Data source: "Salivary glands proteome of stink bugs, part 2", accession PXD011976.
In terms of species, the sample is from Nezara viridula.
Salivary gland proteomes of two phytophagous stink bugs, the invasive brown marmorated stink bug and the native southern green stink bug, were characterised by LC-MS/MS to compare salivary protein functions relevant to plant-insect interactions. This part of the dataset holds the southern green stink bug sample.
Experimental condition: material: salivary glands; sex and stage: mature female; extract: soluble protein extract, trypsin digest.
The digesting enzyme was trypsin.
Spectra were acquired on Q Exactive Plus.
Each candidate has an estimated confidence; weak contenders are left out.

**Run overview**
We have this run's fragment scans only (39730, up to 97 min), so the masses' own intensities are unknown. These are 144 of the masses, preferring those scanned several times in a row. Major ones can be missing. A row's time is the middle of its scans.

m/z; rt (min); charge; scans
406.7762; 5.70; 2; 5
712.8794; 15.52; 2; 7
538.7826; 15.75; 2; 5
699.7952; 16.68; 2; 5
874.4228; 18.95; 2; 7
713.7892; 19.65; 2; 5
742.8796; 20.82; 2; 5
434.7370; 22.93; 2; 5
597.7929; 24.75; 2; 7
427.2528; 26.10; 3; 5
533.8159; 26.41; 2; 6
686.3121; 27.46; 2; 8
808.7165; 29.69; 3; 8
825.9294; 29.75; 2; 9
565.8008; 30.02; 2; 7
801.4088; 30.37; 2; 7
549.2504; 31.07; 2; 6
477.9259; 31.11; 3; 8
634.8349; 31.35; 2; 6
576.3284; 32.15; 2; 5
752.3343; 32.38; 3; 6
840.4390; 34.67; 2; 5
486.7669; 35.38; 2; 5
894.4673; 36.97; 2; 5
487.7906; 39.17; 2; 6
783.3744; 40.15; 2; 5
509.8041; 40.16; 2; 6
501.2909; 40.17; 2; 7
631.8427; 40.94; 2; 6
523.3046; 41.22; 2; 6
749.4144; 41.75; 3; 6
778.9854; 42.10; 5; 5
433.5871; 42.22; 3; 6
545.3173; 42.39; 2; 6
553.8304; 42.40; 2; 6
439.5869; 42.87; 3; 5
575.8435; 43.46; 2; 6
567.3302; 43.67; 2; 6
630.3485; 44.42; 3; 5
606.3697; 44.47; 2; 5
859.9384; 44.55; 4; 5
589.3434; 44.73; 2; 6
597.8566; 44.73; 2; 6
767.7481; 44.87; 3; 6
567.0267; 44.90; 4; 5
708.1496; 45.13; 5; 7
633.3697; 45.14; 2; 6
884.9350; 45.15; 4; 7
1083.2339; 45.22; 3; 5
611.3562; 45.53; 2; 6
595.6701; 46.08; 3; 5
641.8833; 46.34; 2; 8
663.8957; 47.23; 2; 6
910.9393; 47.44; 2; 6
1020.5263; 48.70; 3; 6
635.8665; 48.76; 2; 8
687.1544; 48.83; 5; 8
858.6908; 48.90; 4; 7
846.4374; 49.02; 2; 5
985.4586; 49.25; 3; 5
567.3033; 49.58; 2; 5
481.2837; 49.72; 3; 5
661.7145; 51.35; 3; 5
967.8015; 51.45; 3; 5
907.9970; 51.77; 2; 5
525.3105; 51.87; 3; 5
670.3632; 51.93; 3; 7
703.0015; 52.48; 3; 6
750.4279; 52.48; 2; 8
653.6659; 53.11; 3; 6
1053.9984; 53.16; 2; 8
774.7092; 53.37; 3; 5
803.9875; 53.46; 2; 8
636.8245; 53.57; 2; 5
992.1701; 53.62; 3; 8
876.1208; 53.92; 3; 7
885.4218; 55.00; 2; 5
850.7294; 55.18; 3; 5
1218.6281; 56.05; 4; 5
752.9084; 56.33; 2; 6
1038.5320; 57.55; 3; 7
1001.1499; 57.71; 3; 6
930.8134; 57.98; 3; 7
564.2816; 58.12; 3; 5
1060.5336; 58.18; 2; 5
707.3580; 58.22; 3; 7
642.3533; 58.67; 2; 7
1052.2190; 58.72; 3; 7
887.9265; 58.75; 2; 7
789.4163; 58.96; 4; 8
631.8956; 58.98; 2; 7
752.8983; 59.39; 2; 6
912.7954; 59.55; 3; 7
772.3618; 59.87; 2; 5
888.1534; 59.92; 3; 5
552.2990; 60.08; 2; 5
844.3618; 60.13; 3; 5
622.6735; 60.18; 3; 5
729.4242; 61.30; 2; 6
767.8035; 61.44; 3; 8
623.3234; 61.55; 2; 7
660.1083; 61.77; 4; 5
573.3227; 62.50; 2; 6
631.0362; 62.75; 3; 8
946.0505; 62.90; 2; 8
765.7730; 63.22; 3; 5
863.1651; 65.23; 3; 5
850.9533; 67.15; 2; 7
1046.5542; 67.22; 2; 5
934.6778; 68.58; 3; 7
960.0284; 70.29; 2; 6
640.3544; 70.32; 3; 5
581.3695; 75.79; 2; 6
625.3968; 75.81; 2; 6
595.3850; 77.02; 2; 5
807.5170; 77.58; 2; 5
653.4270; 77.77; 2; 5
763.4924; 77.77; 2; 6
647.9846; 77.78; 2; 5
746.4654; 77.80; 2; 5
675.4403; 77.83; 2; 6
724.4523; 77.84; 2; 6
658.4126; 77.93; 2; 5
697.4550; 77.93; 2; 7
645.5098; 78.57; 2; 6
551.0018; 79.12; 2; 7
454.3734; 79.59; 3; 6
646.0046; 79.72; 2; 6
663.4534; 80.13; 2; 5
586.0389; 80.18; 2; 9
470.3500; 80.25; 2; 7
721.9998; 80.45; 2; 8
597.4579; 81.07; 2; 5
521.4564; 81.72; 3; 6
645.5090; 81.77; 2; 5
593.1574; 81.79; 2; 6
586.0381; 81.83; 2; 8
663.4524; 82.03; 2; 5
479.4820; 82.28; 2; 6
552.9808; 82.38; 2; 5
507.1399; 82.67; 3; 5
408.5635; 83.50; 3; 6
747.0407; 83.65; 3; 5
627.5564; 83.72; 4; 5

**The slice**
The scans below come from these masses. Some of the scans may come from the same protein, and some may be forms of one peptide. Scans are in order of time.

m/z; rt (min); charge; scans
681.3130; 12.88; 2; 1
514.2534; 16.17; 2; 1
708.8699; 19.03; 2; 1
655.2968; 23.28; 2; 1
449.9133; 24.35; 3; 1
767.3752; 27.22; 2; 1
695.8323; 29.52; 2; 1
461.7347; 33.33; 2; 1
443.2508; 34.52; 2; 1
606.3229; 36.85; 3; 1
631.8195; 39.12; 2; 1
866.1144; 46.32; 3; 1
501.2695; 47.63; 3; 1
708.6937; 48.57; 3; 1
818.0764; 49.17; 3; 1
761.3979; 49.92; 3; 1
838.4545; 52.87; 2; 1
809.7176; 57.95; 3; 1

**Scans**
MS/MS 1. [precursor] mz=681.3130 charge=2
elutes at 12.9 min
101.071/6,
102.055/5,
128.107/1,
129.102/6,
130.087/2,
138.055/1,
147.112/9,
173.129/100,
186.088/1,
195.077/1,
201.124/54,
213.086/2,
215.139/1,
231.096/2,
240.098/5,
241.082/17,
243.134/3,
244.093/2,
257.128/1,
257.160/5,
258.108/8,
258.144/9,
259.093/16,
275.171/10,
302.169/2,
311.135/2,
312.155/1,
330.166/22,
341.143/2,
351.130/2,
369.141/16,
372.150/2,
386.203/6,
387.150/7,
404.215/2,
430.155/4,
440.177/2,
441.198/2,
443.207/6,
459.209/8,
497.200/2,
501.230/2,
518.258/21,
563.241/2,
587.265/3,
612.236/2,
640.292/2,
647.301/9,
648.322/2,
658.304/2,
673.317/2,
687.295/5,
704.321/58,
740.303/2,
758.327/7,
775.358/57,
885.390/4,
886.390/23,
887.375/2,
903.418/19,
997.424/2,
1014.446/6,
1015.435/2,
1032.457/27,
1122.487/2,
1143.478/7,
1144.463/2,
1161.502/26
Suggested sequence: SLEEQAGENEQK
How sure: very high
Not ruled out: nothing close
Interpreted peaks:
m/z 101.071: imm. Q
m/z 102.055: imm. E
m/z 129.102: y1-H2O
m/z 130.087: y1-NH3
m/z 147.112: y1
m/z 173.129: a2
m/z 201.124: b2
m/z 215.139: int(LE-CO)
m/z 231.096: int(EE-CO)
m/z 240.098: int(EQ-H2O)
m/z 241.082: int(EE-H2O)
m/z 243.134: int(LE)
m/z 244.093: int(EN)
m/z 257.160: y2-H2O
m/z 258.108: int(EQ)
m/z 258.144: y2-NH3
m/z 259.093: int(EE)
m/z 275.171: y2
m/z 302.169: a3
m/z 312.155: b3-H2O
m/z 330.166: b3
m/z 369.141: int(EEQ-H2O)
m/z 372.150: int(NEQ)
m/z 386.203: y3-H2O
m/z 387.150: int(EEQ)
m/z 404.215: y3
m/z 430.155: int(GENE)
m/z 441.198: b4-H2O
m/z 443.207: y8-H2O^2+
m/z 459.209: b4
m/z 501.230: y4-NH3
m/z 518.258: y4
m/z 587.265: b5
m/z 640.292: b6-H2O
m/z 647.301: y5
m/z 658.304: b6
m/z 687.295: y6-NH3
m/z 704.321: y6
m/z 758.327: y7-NH3
m/z 775.358: y7
m/z 886.390: y8-NH3
m/z 903.418: y8
m/z 1014.446: y9-H2O
m/z 1015.435: y9-NH3
m/z 1032.457: y9
m/z 1161.502: y10

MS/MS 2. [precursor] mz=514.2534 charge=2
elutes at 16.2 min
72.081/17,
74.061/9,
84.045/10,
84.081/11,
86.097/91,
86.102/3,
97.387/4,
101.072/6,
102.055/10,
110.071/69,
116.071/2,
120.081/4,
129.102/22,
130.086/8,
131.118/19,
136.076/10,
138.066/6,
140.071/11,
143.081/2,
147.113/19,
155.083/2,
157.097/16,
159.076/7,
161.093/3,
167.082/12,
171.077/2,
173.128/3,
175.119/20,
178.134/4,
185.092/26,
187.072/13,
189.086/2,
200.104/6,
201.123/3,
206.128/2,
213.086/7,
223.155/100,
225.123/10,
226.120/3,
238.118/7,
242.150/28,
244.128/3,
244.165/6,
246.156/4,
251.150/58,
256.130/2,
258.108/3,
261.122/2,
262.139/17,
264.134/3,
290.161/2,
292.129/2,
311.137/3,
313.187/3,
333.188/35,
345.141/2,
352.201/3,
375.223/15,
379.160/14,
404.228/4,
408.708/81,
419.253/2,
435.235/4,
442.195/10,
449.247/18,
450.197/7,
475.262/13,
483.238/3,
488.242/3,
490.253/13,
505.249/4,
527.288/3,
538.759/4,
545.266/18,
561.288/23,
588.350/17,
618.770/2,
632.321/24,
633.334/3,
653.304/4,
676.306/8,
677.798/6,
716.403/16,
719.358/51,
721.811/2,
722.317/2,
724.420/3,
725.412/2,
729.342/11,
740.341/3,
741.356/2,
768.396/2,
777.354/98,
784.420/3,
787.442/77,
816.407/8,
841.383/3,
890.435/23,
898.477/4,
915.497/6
Suggested sequence: HITMPDGTR
How sure: very high
Not ruled out: nothing close
Interpreted peaks:
m/z 74.061: imm. T
m/z 86.097: imm. L/I
m/z 110.071: imm. H
m/z 175.119: y1
m/z 223.155: a2
m/z 251.150: b2
m/z 264.134: y5-H2O^2+
m/z 333.188: y3
m/z 352.201: b3
m/z 483.238: b4
m/z 505.249: prec-H2O^2+
m/z 545.266: y5
m/z 676.306: y6
m/z 777.354: y7
m/z 890.435: y8
Likely interfering peptide: IQAQLATQR (2+, m/z 514.80): b2 242.150, b3 313.187, y4 475.262, y5 588.350, y6 716.403, y7 787.442, y8 915.497

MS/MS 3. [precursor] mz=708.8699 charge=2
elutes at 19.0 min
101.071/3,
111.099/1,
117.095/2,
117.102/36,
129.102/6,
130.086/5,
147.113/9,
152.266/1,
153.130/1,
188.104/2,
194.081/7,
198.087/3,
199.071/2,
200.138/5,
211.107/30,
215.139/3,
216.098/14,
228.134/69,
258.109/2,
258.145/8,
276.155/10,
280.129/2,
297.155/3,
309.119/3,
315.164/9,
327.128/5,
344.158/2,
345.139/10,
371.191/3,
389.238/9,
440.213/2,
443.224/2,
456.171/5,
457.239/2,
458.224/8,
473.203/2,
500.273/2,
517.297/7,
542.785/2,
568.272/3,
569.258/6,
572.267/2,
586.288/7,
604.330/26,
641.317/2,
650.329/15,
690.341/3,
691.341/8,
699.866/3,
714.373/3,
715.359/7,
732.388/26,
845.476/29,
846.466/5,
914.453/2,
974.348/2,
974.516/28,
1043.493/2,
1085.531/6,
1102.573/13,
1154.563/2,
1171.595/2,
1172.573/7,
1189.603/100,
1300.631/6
Suggested sequence: VQSQEIQSQIEK
How sure: very high
Not ruled out: nothing close
Interpreted peaks:
m/z 101.071: imm. Q
m/z 129.102: y1-H2O
m/z 130.086: y1-NH3
m/z 147.113: y1
m/z 188.104: int(QS-CO)
m/z 198.087: int(QS-H2O)
m/z 200.138: a2
m/z 211.107: b2-NH3
m/z 216.098: int(QS)
m/z 228.134: b2
m/z 258.109: int(QE)
m/z 258.145: y2-H2O
m/z 276.155: y2
m/z 297.155: b3-H2O
m/z 315.164: b3
m/z 327.128: int(SQE-H2O)
m/z 344.158: int(QSQ)
m/z 345.139: int(SQE)
m/z 371.191: int(QEI)
m/z 389.238: y3
m/z 443.224: b4
m/z 457.239: int(IQSQ)
m/z 458.224: int(SQEI)
m/z 500.273: y4-NH3
m/z 517.297: y4
m/z 542.785: y9-H2O^2+
m/z 572.267: b5
m/z 604.330: y5
m/z 650.329: y11-H2O^2+
m/z 699.866: prec-H2O^2+
m/z 714.373: y6-H2O
m/z 715.359: y6-NH3
m/z 732.388: y6
m/z 845.476: y7
m/z 974.516: y8
m/z 1102.573: y9
m/z 1171.595: y10-H2O
m/z 1172.573: y10-NH3
m/z 1189.603: y10
m/z 1300.631: y11-NH3

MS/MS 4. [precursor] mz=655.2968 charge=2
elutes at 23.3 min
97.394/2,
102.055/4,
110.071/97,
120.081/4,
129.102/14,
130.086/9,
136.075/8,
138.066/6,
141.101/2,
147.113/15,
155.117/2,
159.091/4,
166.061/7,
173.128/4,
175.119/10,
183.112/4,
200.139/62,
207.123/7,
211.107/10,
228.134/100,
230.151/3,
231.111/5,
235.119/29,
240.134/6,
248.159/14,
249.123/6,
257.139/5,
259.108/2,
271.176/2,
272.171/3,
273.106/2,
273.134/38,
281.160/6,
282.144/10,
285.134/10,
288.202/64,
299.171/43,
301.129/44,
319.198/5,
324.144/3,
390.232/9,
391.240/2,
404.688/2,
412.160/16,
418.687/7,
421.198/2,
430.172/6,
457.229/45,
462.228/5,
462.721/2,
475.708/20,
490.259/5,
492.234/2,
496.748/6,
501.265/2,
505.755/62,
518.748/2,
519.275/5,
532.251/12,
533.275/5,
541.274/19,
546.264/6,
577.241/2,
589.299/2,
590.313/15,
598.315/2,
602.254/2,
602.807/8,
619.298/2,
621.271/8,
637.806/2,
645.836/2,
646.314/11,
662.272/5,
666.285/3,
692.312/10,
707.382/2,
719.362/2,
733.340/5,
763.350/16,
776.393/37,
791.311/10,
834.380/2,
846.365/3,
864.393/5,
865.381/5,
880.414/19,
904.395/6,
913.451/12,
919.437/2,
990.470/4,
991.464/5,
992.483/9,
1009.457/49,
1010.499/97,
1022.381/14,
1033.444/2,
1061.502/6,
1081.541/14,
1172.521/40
Suggested sequence: HYEFNESDLR
How sure: very high
Not ruled out: nothing close
Interpreted peaks:
m/z 102.055: imm. E
m/z 110.071: imm. H
m/z 120.081: imm. F
m/z 136.075: imm. Y
m/z 175.119: y1
m/z 271.176: y2-NH3
m/z 273.134: a2
m/z 288.202: y2
m/z 301.129: b2
m/z 412.160: b3-H2O
m/z 430.172: b3
m/z 490.259: y4
m/z 577.241: b4
m/z 619.298: y5
m/z 733.340: y6
m/z 880.414: y7
m/z 1009.457: y8
m/z 1022.381: b8
m/z 1172.521: y9
Likely interfering peptide: NLAPHWAEAATK (2+, m/z 654.84): y1 147.113, b2 228.134, y2 248.159, b3 299.171, y3 319.198, y4 390.232, y5 519.275, y6 590.313, b6 719.362, y7 776.393, y8 913.451, b8 919.437, b9 990.470, y9 1010.499, y10 1081.541

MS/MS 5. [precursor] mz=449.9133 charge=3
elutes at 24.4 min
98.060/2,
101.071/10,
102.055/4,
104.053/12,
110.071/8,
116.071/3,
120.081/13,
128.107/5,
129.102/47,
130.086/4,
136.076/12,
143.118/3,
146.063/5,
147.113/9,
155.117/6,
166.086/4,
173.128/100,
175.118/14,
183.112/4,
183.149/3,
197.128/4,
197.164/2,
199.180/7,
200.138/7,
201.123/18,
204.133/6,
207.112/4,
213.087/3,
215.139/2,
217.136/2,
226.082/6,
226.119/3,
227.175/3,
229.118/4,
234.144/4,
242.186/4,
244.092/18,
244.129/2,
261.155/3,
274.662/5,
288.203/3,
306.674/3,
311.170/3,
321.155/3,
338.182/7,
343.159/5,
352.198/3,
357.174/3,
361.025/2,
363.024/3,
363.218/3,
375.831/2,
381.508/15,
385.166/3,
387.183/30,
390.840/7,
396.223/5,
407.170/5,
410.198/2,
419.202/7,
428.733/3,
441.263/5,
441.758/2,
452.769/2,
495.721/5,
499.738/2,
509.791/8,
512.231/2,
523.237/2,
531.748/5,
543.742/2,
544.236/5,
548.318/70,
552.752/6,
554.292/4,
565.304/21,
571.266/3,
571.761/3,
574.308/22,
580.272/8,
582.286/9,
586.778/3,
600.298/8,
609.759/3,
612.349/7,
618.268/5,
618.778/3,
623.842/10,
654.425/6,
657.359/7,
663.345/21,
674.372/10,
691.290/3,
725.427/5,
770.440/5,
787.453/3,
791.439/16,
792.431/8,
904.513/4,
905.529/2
Suggested sequence: TVENIKDPLYR
How sure: very high
Not ruled out: nothing close
Interpreted peaks:
m/z 102.055: imm. E
m/z 136.076: imm. Y
m/z 173.128: a2
m/z 175.118: y1
m/z 183.112: b2-H2O
m/z 201.123: b2
m/z 213.087: int(DP)
m/z 226.082: int(EN-H2O)
m/z 229.118: int(VE)
m/z 242.186: int(IK)
m/z 244.092: int(EN)
m/z 244.129: int(KD)
m/z 274.662: y4^2+
m/z 321.155: y2-NH3
m/z 338.182: y2
m/z 343.159: int(VEN)
m/z 357.174: int(ENI)
m/z 396.223: y6^2+
m/z 452.769: y7^2+
m/z 509.791: y8^2+
m/z 548.318: y4
m/z 565.304: y9-H2O^2+
m/z 574.308: y9^2+
m/z 623.842: y10^2+
m/z 663.345: y5
m/z 791.439: y6

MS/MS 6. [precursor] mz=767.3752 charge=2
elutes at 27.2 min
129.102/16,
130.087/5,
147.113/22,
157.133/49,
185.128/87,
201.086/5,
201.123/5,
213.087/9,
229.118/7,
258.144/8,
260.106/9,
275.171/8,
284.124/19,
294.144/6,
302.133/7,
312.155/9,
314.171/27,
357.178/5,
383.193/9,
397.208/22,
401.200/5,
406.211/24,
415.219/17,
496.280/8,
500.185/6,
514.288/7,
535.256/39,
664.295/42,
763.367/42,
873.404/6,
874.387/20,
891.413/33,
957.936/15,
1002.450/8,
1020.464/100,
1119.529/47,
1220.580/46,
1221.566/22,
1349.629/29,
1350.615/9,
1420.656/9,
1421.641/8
Suggested sequence: IAETVEQVEEMQK
How sure: very high
Not ruled out: nothing close
Interpreted peaks:
m/z 129.102: y1-H2O
m/z 130.087: y1-NH3
m/z 147.113: y1
m/z 157.133: a2
m/z 185.128: b2
m/z 201.086: int(AE)
m/z 201.123: int(TV)
m/z 229.118: int(VE)
m/z 258.144: y2-NH3
m/z 260.106: int(MQ)
m/z 275.171: y2
m/z 284.124: int(AET-H2O)
m/z 302.133: int(AET)
m/z 314.171: b3
m/z 357.178: int(VEQ)
m/z 397.208: b4-H2O
m/z 401.200: int(AETV)
m/z 406.211: y3
m/z 415.219: b4
m/z 496.280: b5-H2O
m/z 514.288: b5
m/z 535.256: y4
m/z 664.295: y5
m/z 763.367: y6
m/z 873.404: y7-H2O
m/z 874.387: y7-NH3
m/z 891.413: y7
m/z 1002.450: y8-H2O
m/z 1020.464: y8
m/z 1119.529: y9
m/z 1220.580: y10
m/z 1349.629: y11
m/z 1420.656: y12

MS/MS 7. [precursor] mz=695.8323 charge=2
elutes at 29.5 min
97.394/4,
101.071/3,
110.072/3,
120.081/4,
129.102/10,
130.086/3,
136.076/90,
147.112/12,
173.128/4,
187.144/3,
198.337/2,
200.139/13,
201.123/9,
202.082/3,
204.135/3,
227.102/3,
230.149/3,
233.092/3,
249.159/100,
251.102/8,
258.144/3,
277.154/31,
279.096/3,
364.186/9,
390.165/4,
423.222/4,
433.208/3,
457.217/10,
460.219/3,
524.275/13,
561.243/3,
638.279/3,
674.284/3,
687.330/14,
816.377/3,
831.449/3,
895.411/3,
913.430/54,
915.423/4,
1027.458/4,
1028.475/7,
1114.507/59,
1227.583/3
Suggested sequence: YLSNPEYTFEK
How sure: very high
Not ruled out: nothing close
Interpreted peaks:
m/z 120.081: imm. F
m/z 129.102: y1-H2O
m/z 130.086: y1-NH3
m/z 136.076: imm. Y
m/z 147.112: y1
m/z 173.128: int(LS-CO)
m/z 201.123: int(LS)
m/z 202.082: int(SN)
m/z 227.102: int(PE)
m/z 249.159: a2
m/z 258.144: y2-H2O
m/z 277.154: b2
m/z 364.186: b3
m/z 390.165: int(PEY)
m/z 423.222: y3
m/z 457.217: y7^2+
m/z 460.219: b4-H2O
m/z 524.275: y4
m/z 638.279: int(PEYTF)
m/z 687.330: y5
m/z 816.377: y6
m/z 895.411: y7-H2O
m/z 913.430: y7
m/z 1027.458: y8
m/z 1114.507: y9
m/z 1227.583: y10

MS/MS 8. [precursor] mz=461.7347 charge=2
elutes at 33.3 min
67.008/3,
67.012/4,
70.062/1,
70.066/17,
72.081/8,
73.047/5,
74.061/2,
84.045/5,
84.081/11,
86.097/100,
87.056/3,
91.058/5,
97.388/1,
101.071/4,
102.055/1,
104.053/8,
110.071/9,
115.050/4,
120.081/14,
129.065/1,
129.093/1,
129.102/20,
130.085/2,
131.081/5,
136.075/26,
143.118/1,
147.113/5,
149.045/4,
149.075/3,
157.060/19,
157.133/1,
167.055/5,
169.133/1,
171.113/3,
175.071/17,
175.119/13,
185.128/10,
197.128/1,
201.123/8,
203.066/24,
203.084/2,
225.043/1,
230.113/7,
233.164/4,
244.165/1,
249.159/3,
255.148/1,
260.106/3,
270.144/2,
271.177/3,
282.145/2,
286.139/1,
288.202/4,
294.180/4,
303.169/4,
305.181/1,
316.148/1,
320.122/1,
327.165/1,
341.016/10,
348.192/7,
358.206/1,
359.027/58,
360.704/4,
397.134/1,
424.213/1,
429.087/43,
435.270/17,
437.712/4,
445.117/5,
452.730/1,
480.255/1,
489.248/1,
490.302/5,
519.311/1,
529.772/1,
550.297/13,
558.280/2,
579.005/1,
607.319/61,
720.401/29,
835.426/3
Suggested sequence: SDLGDFIR
How sure: very high
Not ruled out: nothing close
Interpreted peaks:
m/z 86.097: imm. L/I
m/z 120.081: imm. F
m/z 143.118: int(LG-CO)
m/z 171.113: int(LG)
m/z 175.071: a2
m/z 175.119: y1
m/z 203.066: b2
m/z 271.177: y2-NH3
m/z 286.139: int(DLG)
m/z 288.202: y2
m/z 316.148: b3
m/z 320.122: int(GDF)
m/z 360.704: y6^2+
m/z 435.270: y3
m/z 452.730: prec-H2O^2+
m/z 550.297: y4
m/z 607.319: y5
m/z 720.401: y6
m/z 835.426: y7

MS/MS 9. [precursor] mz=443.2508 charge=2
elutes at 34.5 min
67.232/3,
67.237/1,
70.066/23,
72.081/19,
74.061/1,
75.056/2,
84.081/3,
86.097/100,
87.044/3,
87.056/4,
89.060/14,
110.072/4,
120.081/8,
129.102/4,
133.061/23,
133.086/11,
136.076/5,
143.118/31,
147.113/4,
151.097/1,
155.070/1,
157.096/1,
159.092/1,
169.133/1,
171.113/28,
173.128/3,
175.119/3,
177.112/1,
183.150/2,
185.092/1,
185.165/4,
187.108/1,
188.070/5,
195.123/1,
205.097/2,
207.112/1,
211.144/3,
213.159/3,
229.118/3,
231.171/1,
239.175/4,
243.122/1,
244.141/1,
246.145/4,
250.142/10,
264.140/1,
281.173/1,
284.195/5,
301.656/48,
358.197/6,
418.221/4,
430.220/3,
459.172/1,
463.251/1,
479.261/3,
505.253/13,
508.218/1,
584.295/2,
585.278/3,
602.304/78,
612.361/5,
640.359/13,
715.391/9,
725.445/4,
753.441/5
Suggested sequence: GILPSGWR
How sure: very high
Not ruled out: nothing close
Interpreted peaks:
m/z 70.066: imm. P
m/z 86.097: imm. L/I
m/z 143.118: a2
m/z 157.096: int(PS-CO)
m/z 159.092: imm. W
m/z 171.113: b2
m/z 175.119: y1
m/z 183.150: int(LP-CO)
m/z 185.092: int(PS)
m/z 211.144: int(LP)
m/z 284.195: b3
m/z 301.656: y5^2+
m/z 358.197: y6^2+
m/z 418.221: y3
m/z 505.253: y4
m/z 584.295: y5-H2O
m/z 585.278: y5-NH3
m/z 602.304: y5
m/z 715.391: y6

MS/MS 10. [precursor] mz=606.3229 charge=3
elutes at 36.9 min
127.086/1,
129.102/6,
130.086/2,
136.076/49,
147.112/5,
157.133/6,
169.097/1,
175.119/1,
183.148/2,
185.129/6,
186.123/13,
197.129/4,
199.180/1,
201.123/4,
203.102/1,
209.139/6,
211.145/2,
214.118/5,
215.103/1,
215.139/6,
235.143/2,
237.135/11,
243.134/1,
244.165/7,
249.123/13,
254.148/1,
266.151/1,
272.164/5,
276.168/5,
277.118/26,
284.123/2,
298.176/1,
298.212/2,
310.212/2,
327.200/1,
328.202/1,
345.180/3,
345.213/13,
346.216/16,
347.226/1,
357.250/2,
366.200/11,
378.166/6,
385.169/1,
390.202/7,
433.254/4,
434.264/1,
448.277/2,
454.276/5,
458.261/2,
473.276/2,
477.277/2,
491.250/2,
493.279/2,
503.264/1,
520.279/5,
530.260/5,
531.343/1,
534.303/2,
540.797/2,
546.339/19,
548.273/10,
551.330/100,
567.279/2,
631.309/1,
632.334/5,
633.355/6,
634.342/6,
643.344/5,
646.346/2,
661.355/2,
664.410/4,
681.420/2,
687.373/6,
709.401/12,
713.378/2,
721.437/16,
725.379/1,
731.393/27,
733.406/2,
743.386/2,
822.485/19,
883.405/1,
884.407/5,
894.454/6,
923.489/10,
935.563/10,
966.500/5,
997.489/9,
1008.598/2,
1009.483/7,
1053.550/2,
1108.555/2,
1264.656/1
Suggested sequence: HVPVIYVDYPGETSLK
How sure: very high
Not ruled out: nothing close
Interpreted peaks:
m/z 129.102: y1-H2O
m/z 130.086: y1-NH3
m/z 136.076: imm. Y
m/z 147.112: y1
m/z 209.139: a2
m/z 237.135: b2
m/z 284.123: int(PGE)
m/z 310.212: int(PVI)
m/z 347.226: y3
m/z 366.200: y7^2+
m/z 378.166: int(YVD)
m/z 385.169: int(PGET)
m/z 433.254: b4
m/z 448.277: y4
m/z 473.276: int(PVIY)
m/z 491.250: int(IYVD)
m/z 546.339: b5
m/z 634.342: y6
m/z 687.373: int(PVIYVD)
m/z 709.401: b6
m/z 713.378: y7-H2O
m/z 731.393: y7
m/z 894.454: y8
m/z 923.489: b8
m/z 1009.483: y9
m/z 1108.555: y10

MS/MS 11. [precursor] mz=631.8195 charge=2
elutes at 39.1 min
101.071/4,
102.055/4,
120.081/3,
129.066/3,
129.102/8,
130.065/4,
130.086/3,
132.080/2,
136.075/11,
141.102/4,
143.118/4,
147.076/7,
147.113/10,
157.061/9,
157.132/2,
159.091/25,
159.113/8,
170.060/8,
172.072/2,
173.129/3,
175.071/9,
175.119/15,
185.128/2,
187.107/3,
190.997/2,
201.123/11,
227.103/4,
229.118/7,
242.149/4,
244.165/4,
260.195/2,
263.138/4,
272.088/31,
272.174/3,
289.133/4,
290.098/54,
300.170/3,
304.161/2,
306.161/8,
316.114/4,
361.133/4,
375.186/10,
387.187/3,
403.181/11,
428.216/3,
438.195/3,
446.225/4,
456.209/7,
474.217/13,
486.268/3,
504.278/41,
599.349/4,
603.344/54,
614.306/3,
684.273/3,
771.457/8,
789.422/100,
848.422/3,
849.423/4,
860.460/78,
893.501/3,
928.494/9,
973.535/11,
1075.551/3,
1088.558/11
Suggested sequence: SSDLAWVSLER
How sure: very high
Not ruled out: nothing close
Interpreted peaks:
m/z 102.055: imm. E
m/z 147.076: a2
m/z 157.061: b2-H2O
m/z 157.132: int(LA-CO)
m/z 159.091: imm. W
m/z 159.113: int(VS-CO)
m/z 173.129: int(SL-CO)
m/z 175.071: b2
m/z 175.119: y1
m/z 185.128: int(LA)
m/z 187.107: int(VS)
m/z 201.123: int(SL)
m/z 229.118: int(DL)
m/z 272.088: b3-H2O
m/z 290.098: b3
m/z 304.161: y2
m/z 375.186: a4
m/z 387.187: int(SDLA)
m/z 403.181: b4
m/z 446.225: a5
m/z 456.209: b5-H2O
m/z 474.217: b5
m/z 486.268: y4-H2O
m/z 504.278: y4
m/z 603.344: y5
m/z 789.422: y6
m/z 860.460: y7
m/z 973.535: y8

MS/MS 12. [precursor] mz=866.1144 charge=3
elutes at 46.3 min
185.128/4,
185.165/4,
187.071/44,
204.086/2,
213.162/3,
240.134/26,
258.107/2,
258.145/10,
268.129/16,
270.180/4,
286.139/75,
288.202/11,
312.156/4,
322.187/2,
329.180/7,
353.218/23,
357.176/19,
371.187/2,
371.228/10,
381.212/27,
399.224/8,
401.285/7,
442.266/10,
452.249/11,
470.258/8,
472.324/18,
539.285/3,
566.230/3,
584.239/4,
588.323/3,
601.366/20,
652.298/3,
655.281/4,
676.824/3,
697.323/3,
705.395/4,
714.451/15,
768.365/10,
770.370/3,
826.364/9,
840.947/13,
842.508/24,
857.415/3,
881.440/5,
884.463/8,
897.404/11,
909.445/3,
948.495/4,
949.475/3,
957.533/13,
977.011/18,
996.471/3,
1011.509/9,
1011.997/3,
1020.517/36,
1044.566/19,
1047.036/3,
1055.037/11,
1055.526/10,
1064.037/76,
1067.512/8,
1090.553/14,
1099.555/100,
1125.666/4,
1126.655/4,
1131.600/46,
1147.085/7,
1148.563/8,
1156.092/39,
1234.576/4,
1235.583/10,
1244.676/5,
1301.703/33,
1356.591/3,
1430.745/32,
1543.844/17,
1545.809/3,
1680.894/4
Suggested sequence: EGVIASSGGASHLEGLSSDQLEALIR
How sure: very high
Not ruled out: nothing close
Interpreted peaks:
m/z 185.128: int(IA)
m/z 187.071: b2
m/z 258.145: a3
m/z 268.129: b3-H2O
m/z 270.180: int(GVI)
m/z 286.139: b3
m/z 288.202: y2
m/z 357.176: int(DQL)
m/z 371.228: a4
m/z 381.212: b4-H2O
m/z 399.224: b4
m/z 401.285: y3
m/z 442.266: a5
m/z 452.249: b5-H2O
m/z 470.258: b5
m/z 472.324: y4
m/z 539.285: b6-H2O
m/z 601.366: y5
m/z 676.824: b15^2+
m/z 714.451: y6
m/z 840.947: y15^2+
m/z 842.508: y7
m/z 884.463: y16^2+
m/z 948.495: y18^2+
m/z 957.533: y8
m/z 977.011: y19^2+
m/z 1011.509: y20-H2O^2+
m/z 1011.997: y20-NH3^2+
m/z 1020.517: y20^2+
m/z 1044.566: y9
m/z 1055.037: y21-H2O^2+
m/z 1055.526: y21-NH3^2+
m/z 1064.037: y21^2+
m/z 1090.553: y22-H2O^2+
m/z 1099.555: y22^2+
m/z 1131.600: y10
m/z 1147.085: y23-H2O^2+
m/z 1148.563: b13-H2O
m/z 1156.092: y23^2+
m/z 1244.676: y11
m/z 1301.703: y12
m/z 1430.745: y13
m/z 1543.844: y14
m/z 1680.894: y15

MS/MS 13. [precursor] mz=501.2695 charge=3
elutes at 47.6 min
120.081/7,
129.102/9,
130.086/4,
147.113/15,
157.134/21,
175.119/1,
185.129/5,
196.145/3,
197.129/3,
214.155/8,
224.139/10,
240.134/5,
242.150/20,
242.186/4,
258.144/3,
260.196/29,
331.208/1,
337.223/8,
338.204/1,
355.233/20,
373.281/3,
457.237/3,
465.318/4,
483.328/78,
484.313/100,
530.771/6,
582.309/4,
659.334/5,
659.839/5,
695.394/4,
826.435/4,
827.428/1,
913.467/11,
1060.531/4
Suggested sequence: ALGSLFSMLNHGVR
How sure: very high
Not ruled out: nothing close
Interpreted peaks:
m/z 120.081: imm. F
m/z 157.134: a2
m/z 175.119: y1
m/z 185.129: b2
m/z 214.155: a3
m/z 224.139: b3-H2O
m/z 240.134: int(LGS-H2O)
m/z 242.150: b3
m/z 258.144: int(LGS)
m/z 331.208: y3
m/z 457.237: y8^2+
m/z 530.771: y9^2+
m/z 582.309: y5
m/z 659.334: y12^2+
m/z 659.839: y12^2+ iso1
m/z 695.394: y6
m/z 826.435: y7
m/z 913.467: y8
m/z 1060.531: y9

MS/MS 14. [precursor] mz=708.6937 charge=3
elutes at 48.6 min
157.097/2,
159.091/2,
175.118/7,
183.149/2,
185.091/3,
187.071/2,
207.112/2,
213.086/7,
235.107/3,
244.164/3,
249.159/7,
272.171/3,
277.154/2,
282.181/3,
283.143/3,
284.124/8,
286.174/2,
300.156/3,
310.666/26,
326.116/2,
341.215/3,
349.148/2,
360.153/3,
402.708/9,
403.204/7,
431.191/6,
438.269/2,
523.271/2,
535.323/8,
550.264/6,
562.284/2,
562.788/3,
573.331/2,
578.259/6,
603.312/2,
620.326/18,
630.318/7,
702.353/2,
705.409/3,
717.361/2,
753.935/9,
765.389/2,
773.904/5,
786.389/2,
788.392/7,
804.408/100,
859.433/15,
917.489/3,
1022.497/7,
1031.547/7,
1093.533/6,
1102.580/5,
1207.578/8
Suggested sequence: APDFFPIAYANLPSPPNHR
How sure: very high
Not ruled out: nothing close
Interpreted peaks:
m/z 157.097: int(PS-CO)
m/z 175.118: y1
m/z 185.091: int(PS)
m/z 207.112: int(AY-CO)
m/z 213.086: int(PD)
m/z 235.107: int(AY)
m/z 282.181: int(PIA)
m/z 284.124: b3
m/z 310.666: y5^2+
m/z 349.148: int(YAN)
m/z 360.153: int(PDF)
m/z 402.708: y7^2+
m/z 431.191: b4
m/z 523.271: y4
m/z 550.264: a5
m/z 578.259: b5
m/z 620.326: y5
m/z 717.361: int(PDFFPI)
m/z 765.389: y14-NH3^2+
m/z 773.904: y14^2+
m/z 788.392: b7
m/z 804.408: y7
m/z 859.433: b8
m/z 917.489: y8
m/z 1022.497: b9
m/z 1093.533: b10
m/z 1102.580: y10
m/z 1207.578: b11

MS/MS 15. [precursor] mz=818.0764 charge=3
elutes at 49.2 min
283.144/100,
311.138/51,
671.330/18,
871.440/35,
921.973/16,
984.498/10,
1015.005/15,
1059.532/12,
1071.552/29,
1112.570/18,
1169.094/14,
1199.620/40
Suggested sequence: FYLDATQTEALSQLSIHMANAK
How sure: high
Not ruled out: nothing close
Interpreted peaks:
m/z 283.144: a2
m/z 311.138: b2
m/z 671.330: y6
m/z 871.440: y8
m/z 921.973: y17^2+
m/z 1015.005: y19^2+
m/z 1071.552: y20^2+
m/z 1199.620: y11

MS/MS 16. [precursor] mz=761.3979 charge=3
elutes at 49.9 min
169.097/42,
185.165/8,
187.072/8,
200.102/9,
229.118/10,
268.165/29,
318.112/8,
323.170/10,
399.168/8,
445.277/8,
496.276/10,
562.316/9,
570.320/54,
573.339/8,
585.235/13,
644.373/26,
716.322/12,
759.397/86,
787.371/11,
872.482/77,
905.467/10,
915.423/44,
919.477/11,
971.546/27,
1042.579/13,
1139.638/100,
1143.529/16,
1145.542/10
Suggested sequence: EGVMADLAQVEPAVIDAQQAVK
How sure: very high
Not ruled out: nothing close
Interpreted peaks:
m/z 169.097: int(PA)
m/z 187.072: b2
m/z 200.102: int(AQ)
m/z 229.118: int(DL)
m/z 268.165: int(PAV)
m/z 318.112: int(MAD)
m/z 399.168: b4-H2O
m/z 445.277: y4
m/z 496.276: int(PAVID)
m/z 570.320: y11^2+
m/z 573.339: y5
m/z 585.235: b6-H2O
m/z 644.373: y6
m/z 716.322: b7
m/z 759.397: y7
m/z 787.371: b8
m/z 872.482: y8
m/z 915.423: b9
m/z 971.546: y9
m/z 1042.579: y10
m/z 1139.638: y11
m/z 1143.529: b11

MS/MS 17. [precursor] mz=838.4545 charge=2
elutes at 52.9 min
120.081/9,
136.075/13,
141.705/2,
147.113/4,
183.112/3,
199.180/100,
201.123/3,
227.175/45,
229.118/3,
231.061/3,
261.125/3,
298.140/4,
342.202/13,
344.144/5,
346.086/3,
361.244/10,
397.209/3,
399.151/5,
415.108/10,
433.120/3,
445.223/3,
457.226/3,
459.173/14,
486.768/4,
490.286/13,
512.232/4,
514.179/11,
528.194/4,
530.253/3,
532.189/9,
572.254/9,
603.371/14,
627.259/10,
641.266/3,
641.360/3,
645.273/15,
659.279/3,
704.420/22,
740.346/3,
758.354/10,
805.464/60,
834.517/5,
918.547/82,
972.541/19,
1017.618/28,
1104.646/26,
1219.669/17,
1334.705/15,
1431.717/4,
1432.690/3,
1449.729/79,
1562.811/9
Suggested sequence: ILDDDSVITTLETLK
How sure: very high
Not ruled out: nothing close
Interpreted peaks:
m/z 147.113: y1
m/z 199.180: a2
m/z 201.123: int(LD-CO)
m/z 227.175: b2
m/z 229.118: int(LD)
m/z 231.061: int(DD)
m/z 342.202: b3
m/z 344.144: int(LDD)
m/z 346.086: int(DDD)
m/z 361.244: y3
m/z 433.120: int(DDDS)
m/z 457.226: b4
m/z 459.173: int(LDDD)
m/z 490.286: y4
m/z 572.254: b5
m/z 603.371: y5
m/z 704.420: y6
m/z 740.346: b7-H2O
m/z 758.354: b7
m/z 805.464: y7
m/z 918.547: y8
m/z 1017.618: y9
m/z 1104.646: y10
m/z 1219.669: y11
m/z 1334.705: y12
m/z 1431.717: y13-H2O
m/z 1432.690: y13-NH3
m/z 1449.729: y13
m/z 1562.811: y14

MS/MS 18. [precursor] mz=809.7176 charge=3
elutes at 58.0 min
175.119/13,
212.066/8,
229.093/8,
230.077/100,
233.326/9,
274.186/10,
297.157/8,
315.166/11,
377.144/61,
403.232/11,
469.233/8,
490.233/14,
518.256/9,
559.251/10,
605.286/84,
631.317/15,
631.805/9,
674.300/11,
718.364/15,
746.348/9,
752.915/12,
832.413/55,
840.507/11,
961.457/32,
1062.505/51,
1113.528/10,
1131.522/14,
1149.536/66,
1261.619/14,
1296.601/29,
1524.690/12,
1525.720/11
Suggested sequence: DNFINSIVNNFSTENISDEVR
How sure: very high
Not ruled out: nothing close
Interpreted peaks:
m/z 175.119: y1
m/z 212.066: b2-H2O
m/z 229.093: int(NN)
m/z 230.077: b2
m/z 274.186: y2
m/z 297.157: int(INS-H2O)
m/z 315.166: int(INS)
m/z 377.144: b3
m/z 403.232: y3
m/z 490.233: b4
m/z 518.256: y4
m/z 605.286: y5
m/z 718.364: y6
m/z 832.413: y7
m/z 961.457: y8
m/z 1062.505: y9
m/z 1113.528: b10-H2O
m/z 1149.536: y10
m/z 1296.601: y11
m/z 1524.690: y13

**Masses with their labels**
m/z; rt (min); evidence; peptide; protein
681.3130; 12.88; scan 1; SLEEQAGENEQK; Dynein heavy chain, cytoplasmic (A0A9P0DZZ6)
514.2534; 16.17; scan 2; HITMPDGTR; Dynein heavy chain, cytoplasmic (A0A9P0DZZ6)
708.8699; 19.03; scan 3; VQSQEIQSQIEK; Dynein heavy chain, cytoplasmic (A0A9P0DZZ6)
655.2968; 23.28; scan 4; HYEFNESDLR; Dynein heavy chain, cytoplasmic (A0A9P0DZZ6)
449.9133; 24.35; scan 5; TVENIKDPLYR; Dynein heavy chain, cytoplasmic (A0A9P0DZZ6)
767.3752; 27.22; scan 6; IAETVEQVEEMQK; Dynein heavy chain, cytoplasmic (A0A9P0DZZ6)
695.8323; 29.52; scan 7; YLSNPEYTFEK; Dynein heavy chain, cytoplasmic (A0A9P0DZZ6)
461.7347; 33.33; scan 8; SDLGDFIR; Dynein heavy chain, cytoplasmic (A0A9P0DZZ6)
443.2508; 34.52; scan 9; GILPSGWR; Dynein heavy chain, cytoplasmic (A0A9P0DZZ6)
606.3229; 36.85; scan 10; HVPVIYVDYPGETSLK; Dynein heavy chain, cytoplasmic (A0A9P0DZZ6)
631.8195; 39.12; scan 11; SSDLAWVSLER; Dynein heavy chain, cytoplasmic (A0A9P0DZZ6)
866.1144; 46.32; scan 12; EGVIASSGGASHLEGLSSDQLEALIR; Dynein heavy chain, cytoplasmic (A0A9P0DZZ6)
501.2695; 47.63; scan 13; ALGSLFSMLNHGVR; Dynein heavy chain, cytoplasmic (A0A9P0DZZ6)
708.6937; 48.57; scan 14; APDFFPIAYANLPSPPNHR; Dynein heavy chain, cytoplasmic (A0A9P0DZZ6)
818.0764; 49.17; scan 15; FYLDATQTEALSQLSIHMANAK; Dynein heavy chain, cytoplasmic (A0A9P0DZZ6)
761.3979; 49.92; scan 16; EGVMADLAQVEPAVIDAQQAVK; Dynein heavy chain, cytoplasmic (A0A9P0DZZ6)
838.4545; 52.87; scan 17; ILDDDSVITTLETLK; Dynein heavy chain, cytoplasmic (A0A9P0DZZ6)
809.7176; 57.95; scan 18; DNFINSIVNNFSTENISDEVR; Dynein heavy chain, cytoplasmic (A0A9P0DZZ6)

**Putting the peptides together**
- Scans 1, 2, 3, 4, 5, 6, 7, 8, 9, 10, 11, 12, 13, 14, 15, 16, 17 and 18: 18 peptides of Dynein heavy chain, cytoplasmic (NEZAVI_LOCUS2277, A0A9P0DZZ6). These scans cover residues 1841-1862, 2449-2462, 2507-2514, 2691-2701, 2726-2741, 3119-3137, 3205-3217, 3252-3263, 3273-3294, 3342-3362, 3369-3379, 3416-3427, 3757-3771, 3910-3935, 4203-4212, 4297-4305, 4408-4418 and 4465-4472 of its 4658 residues.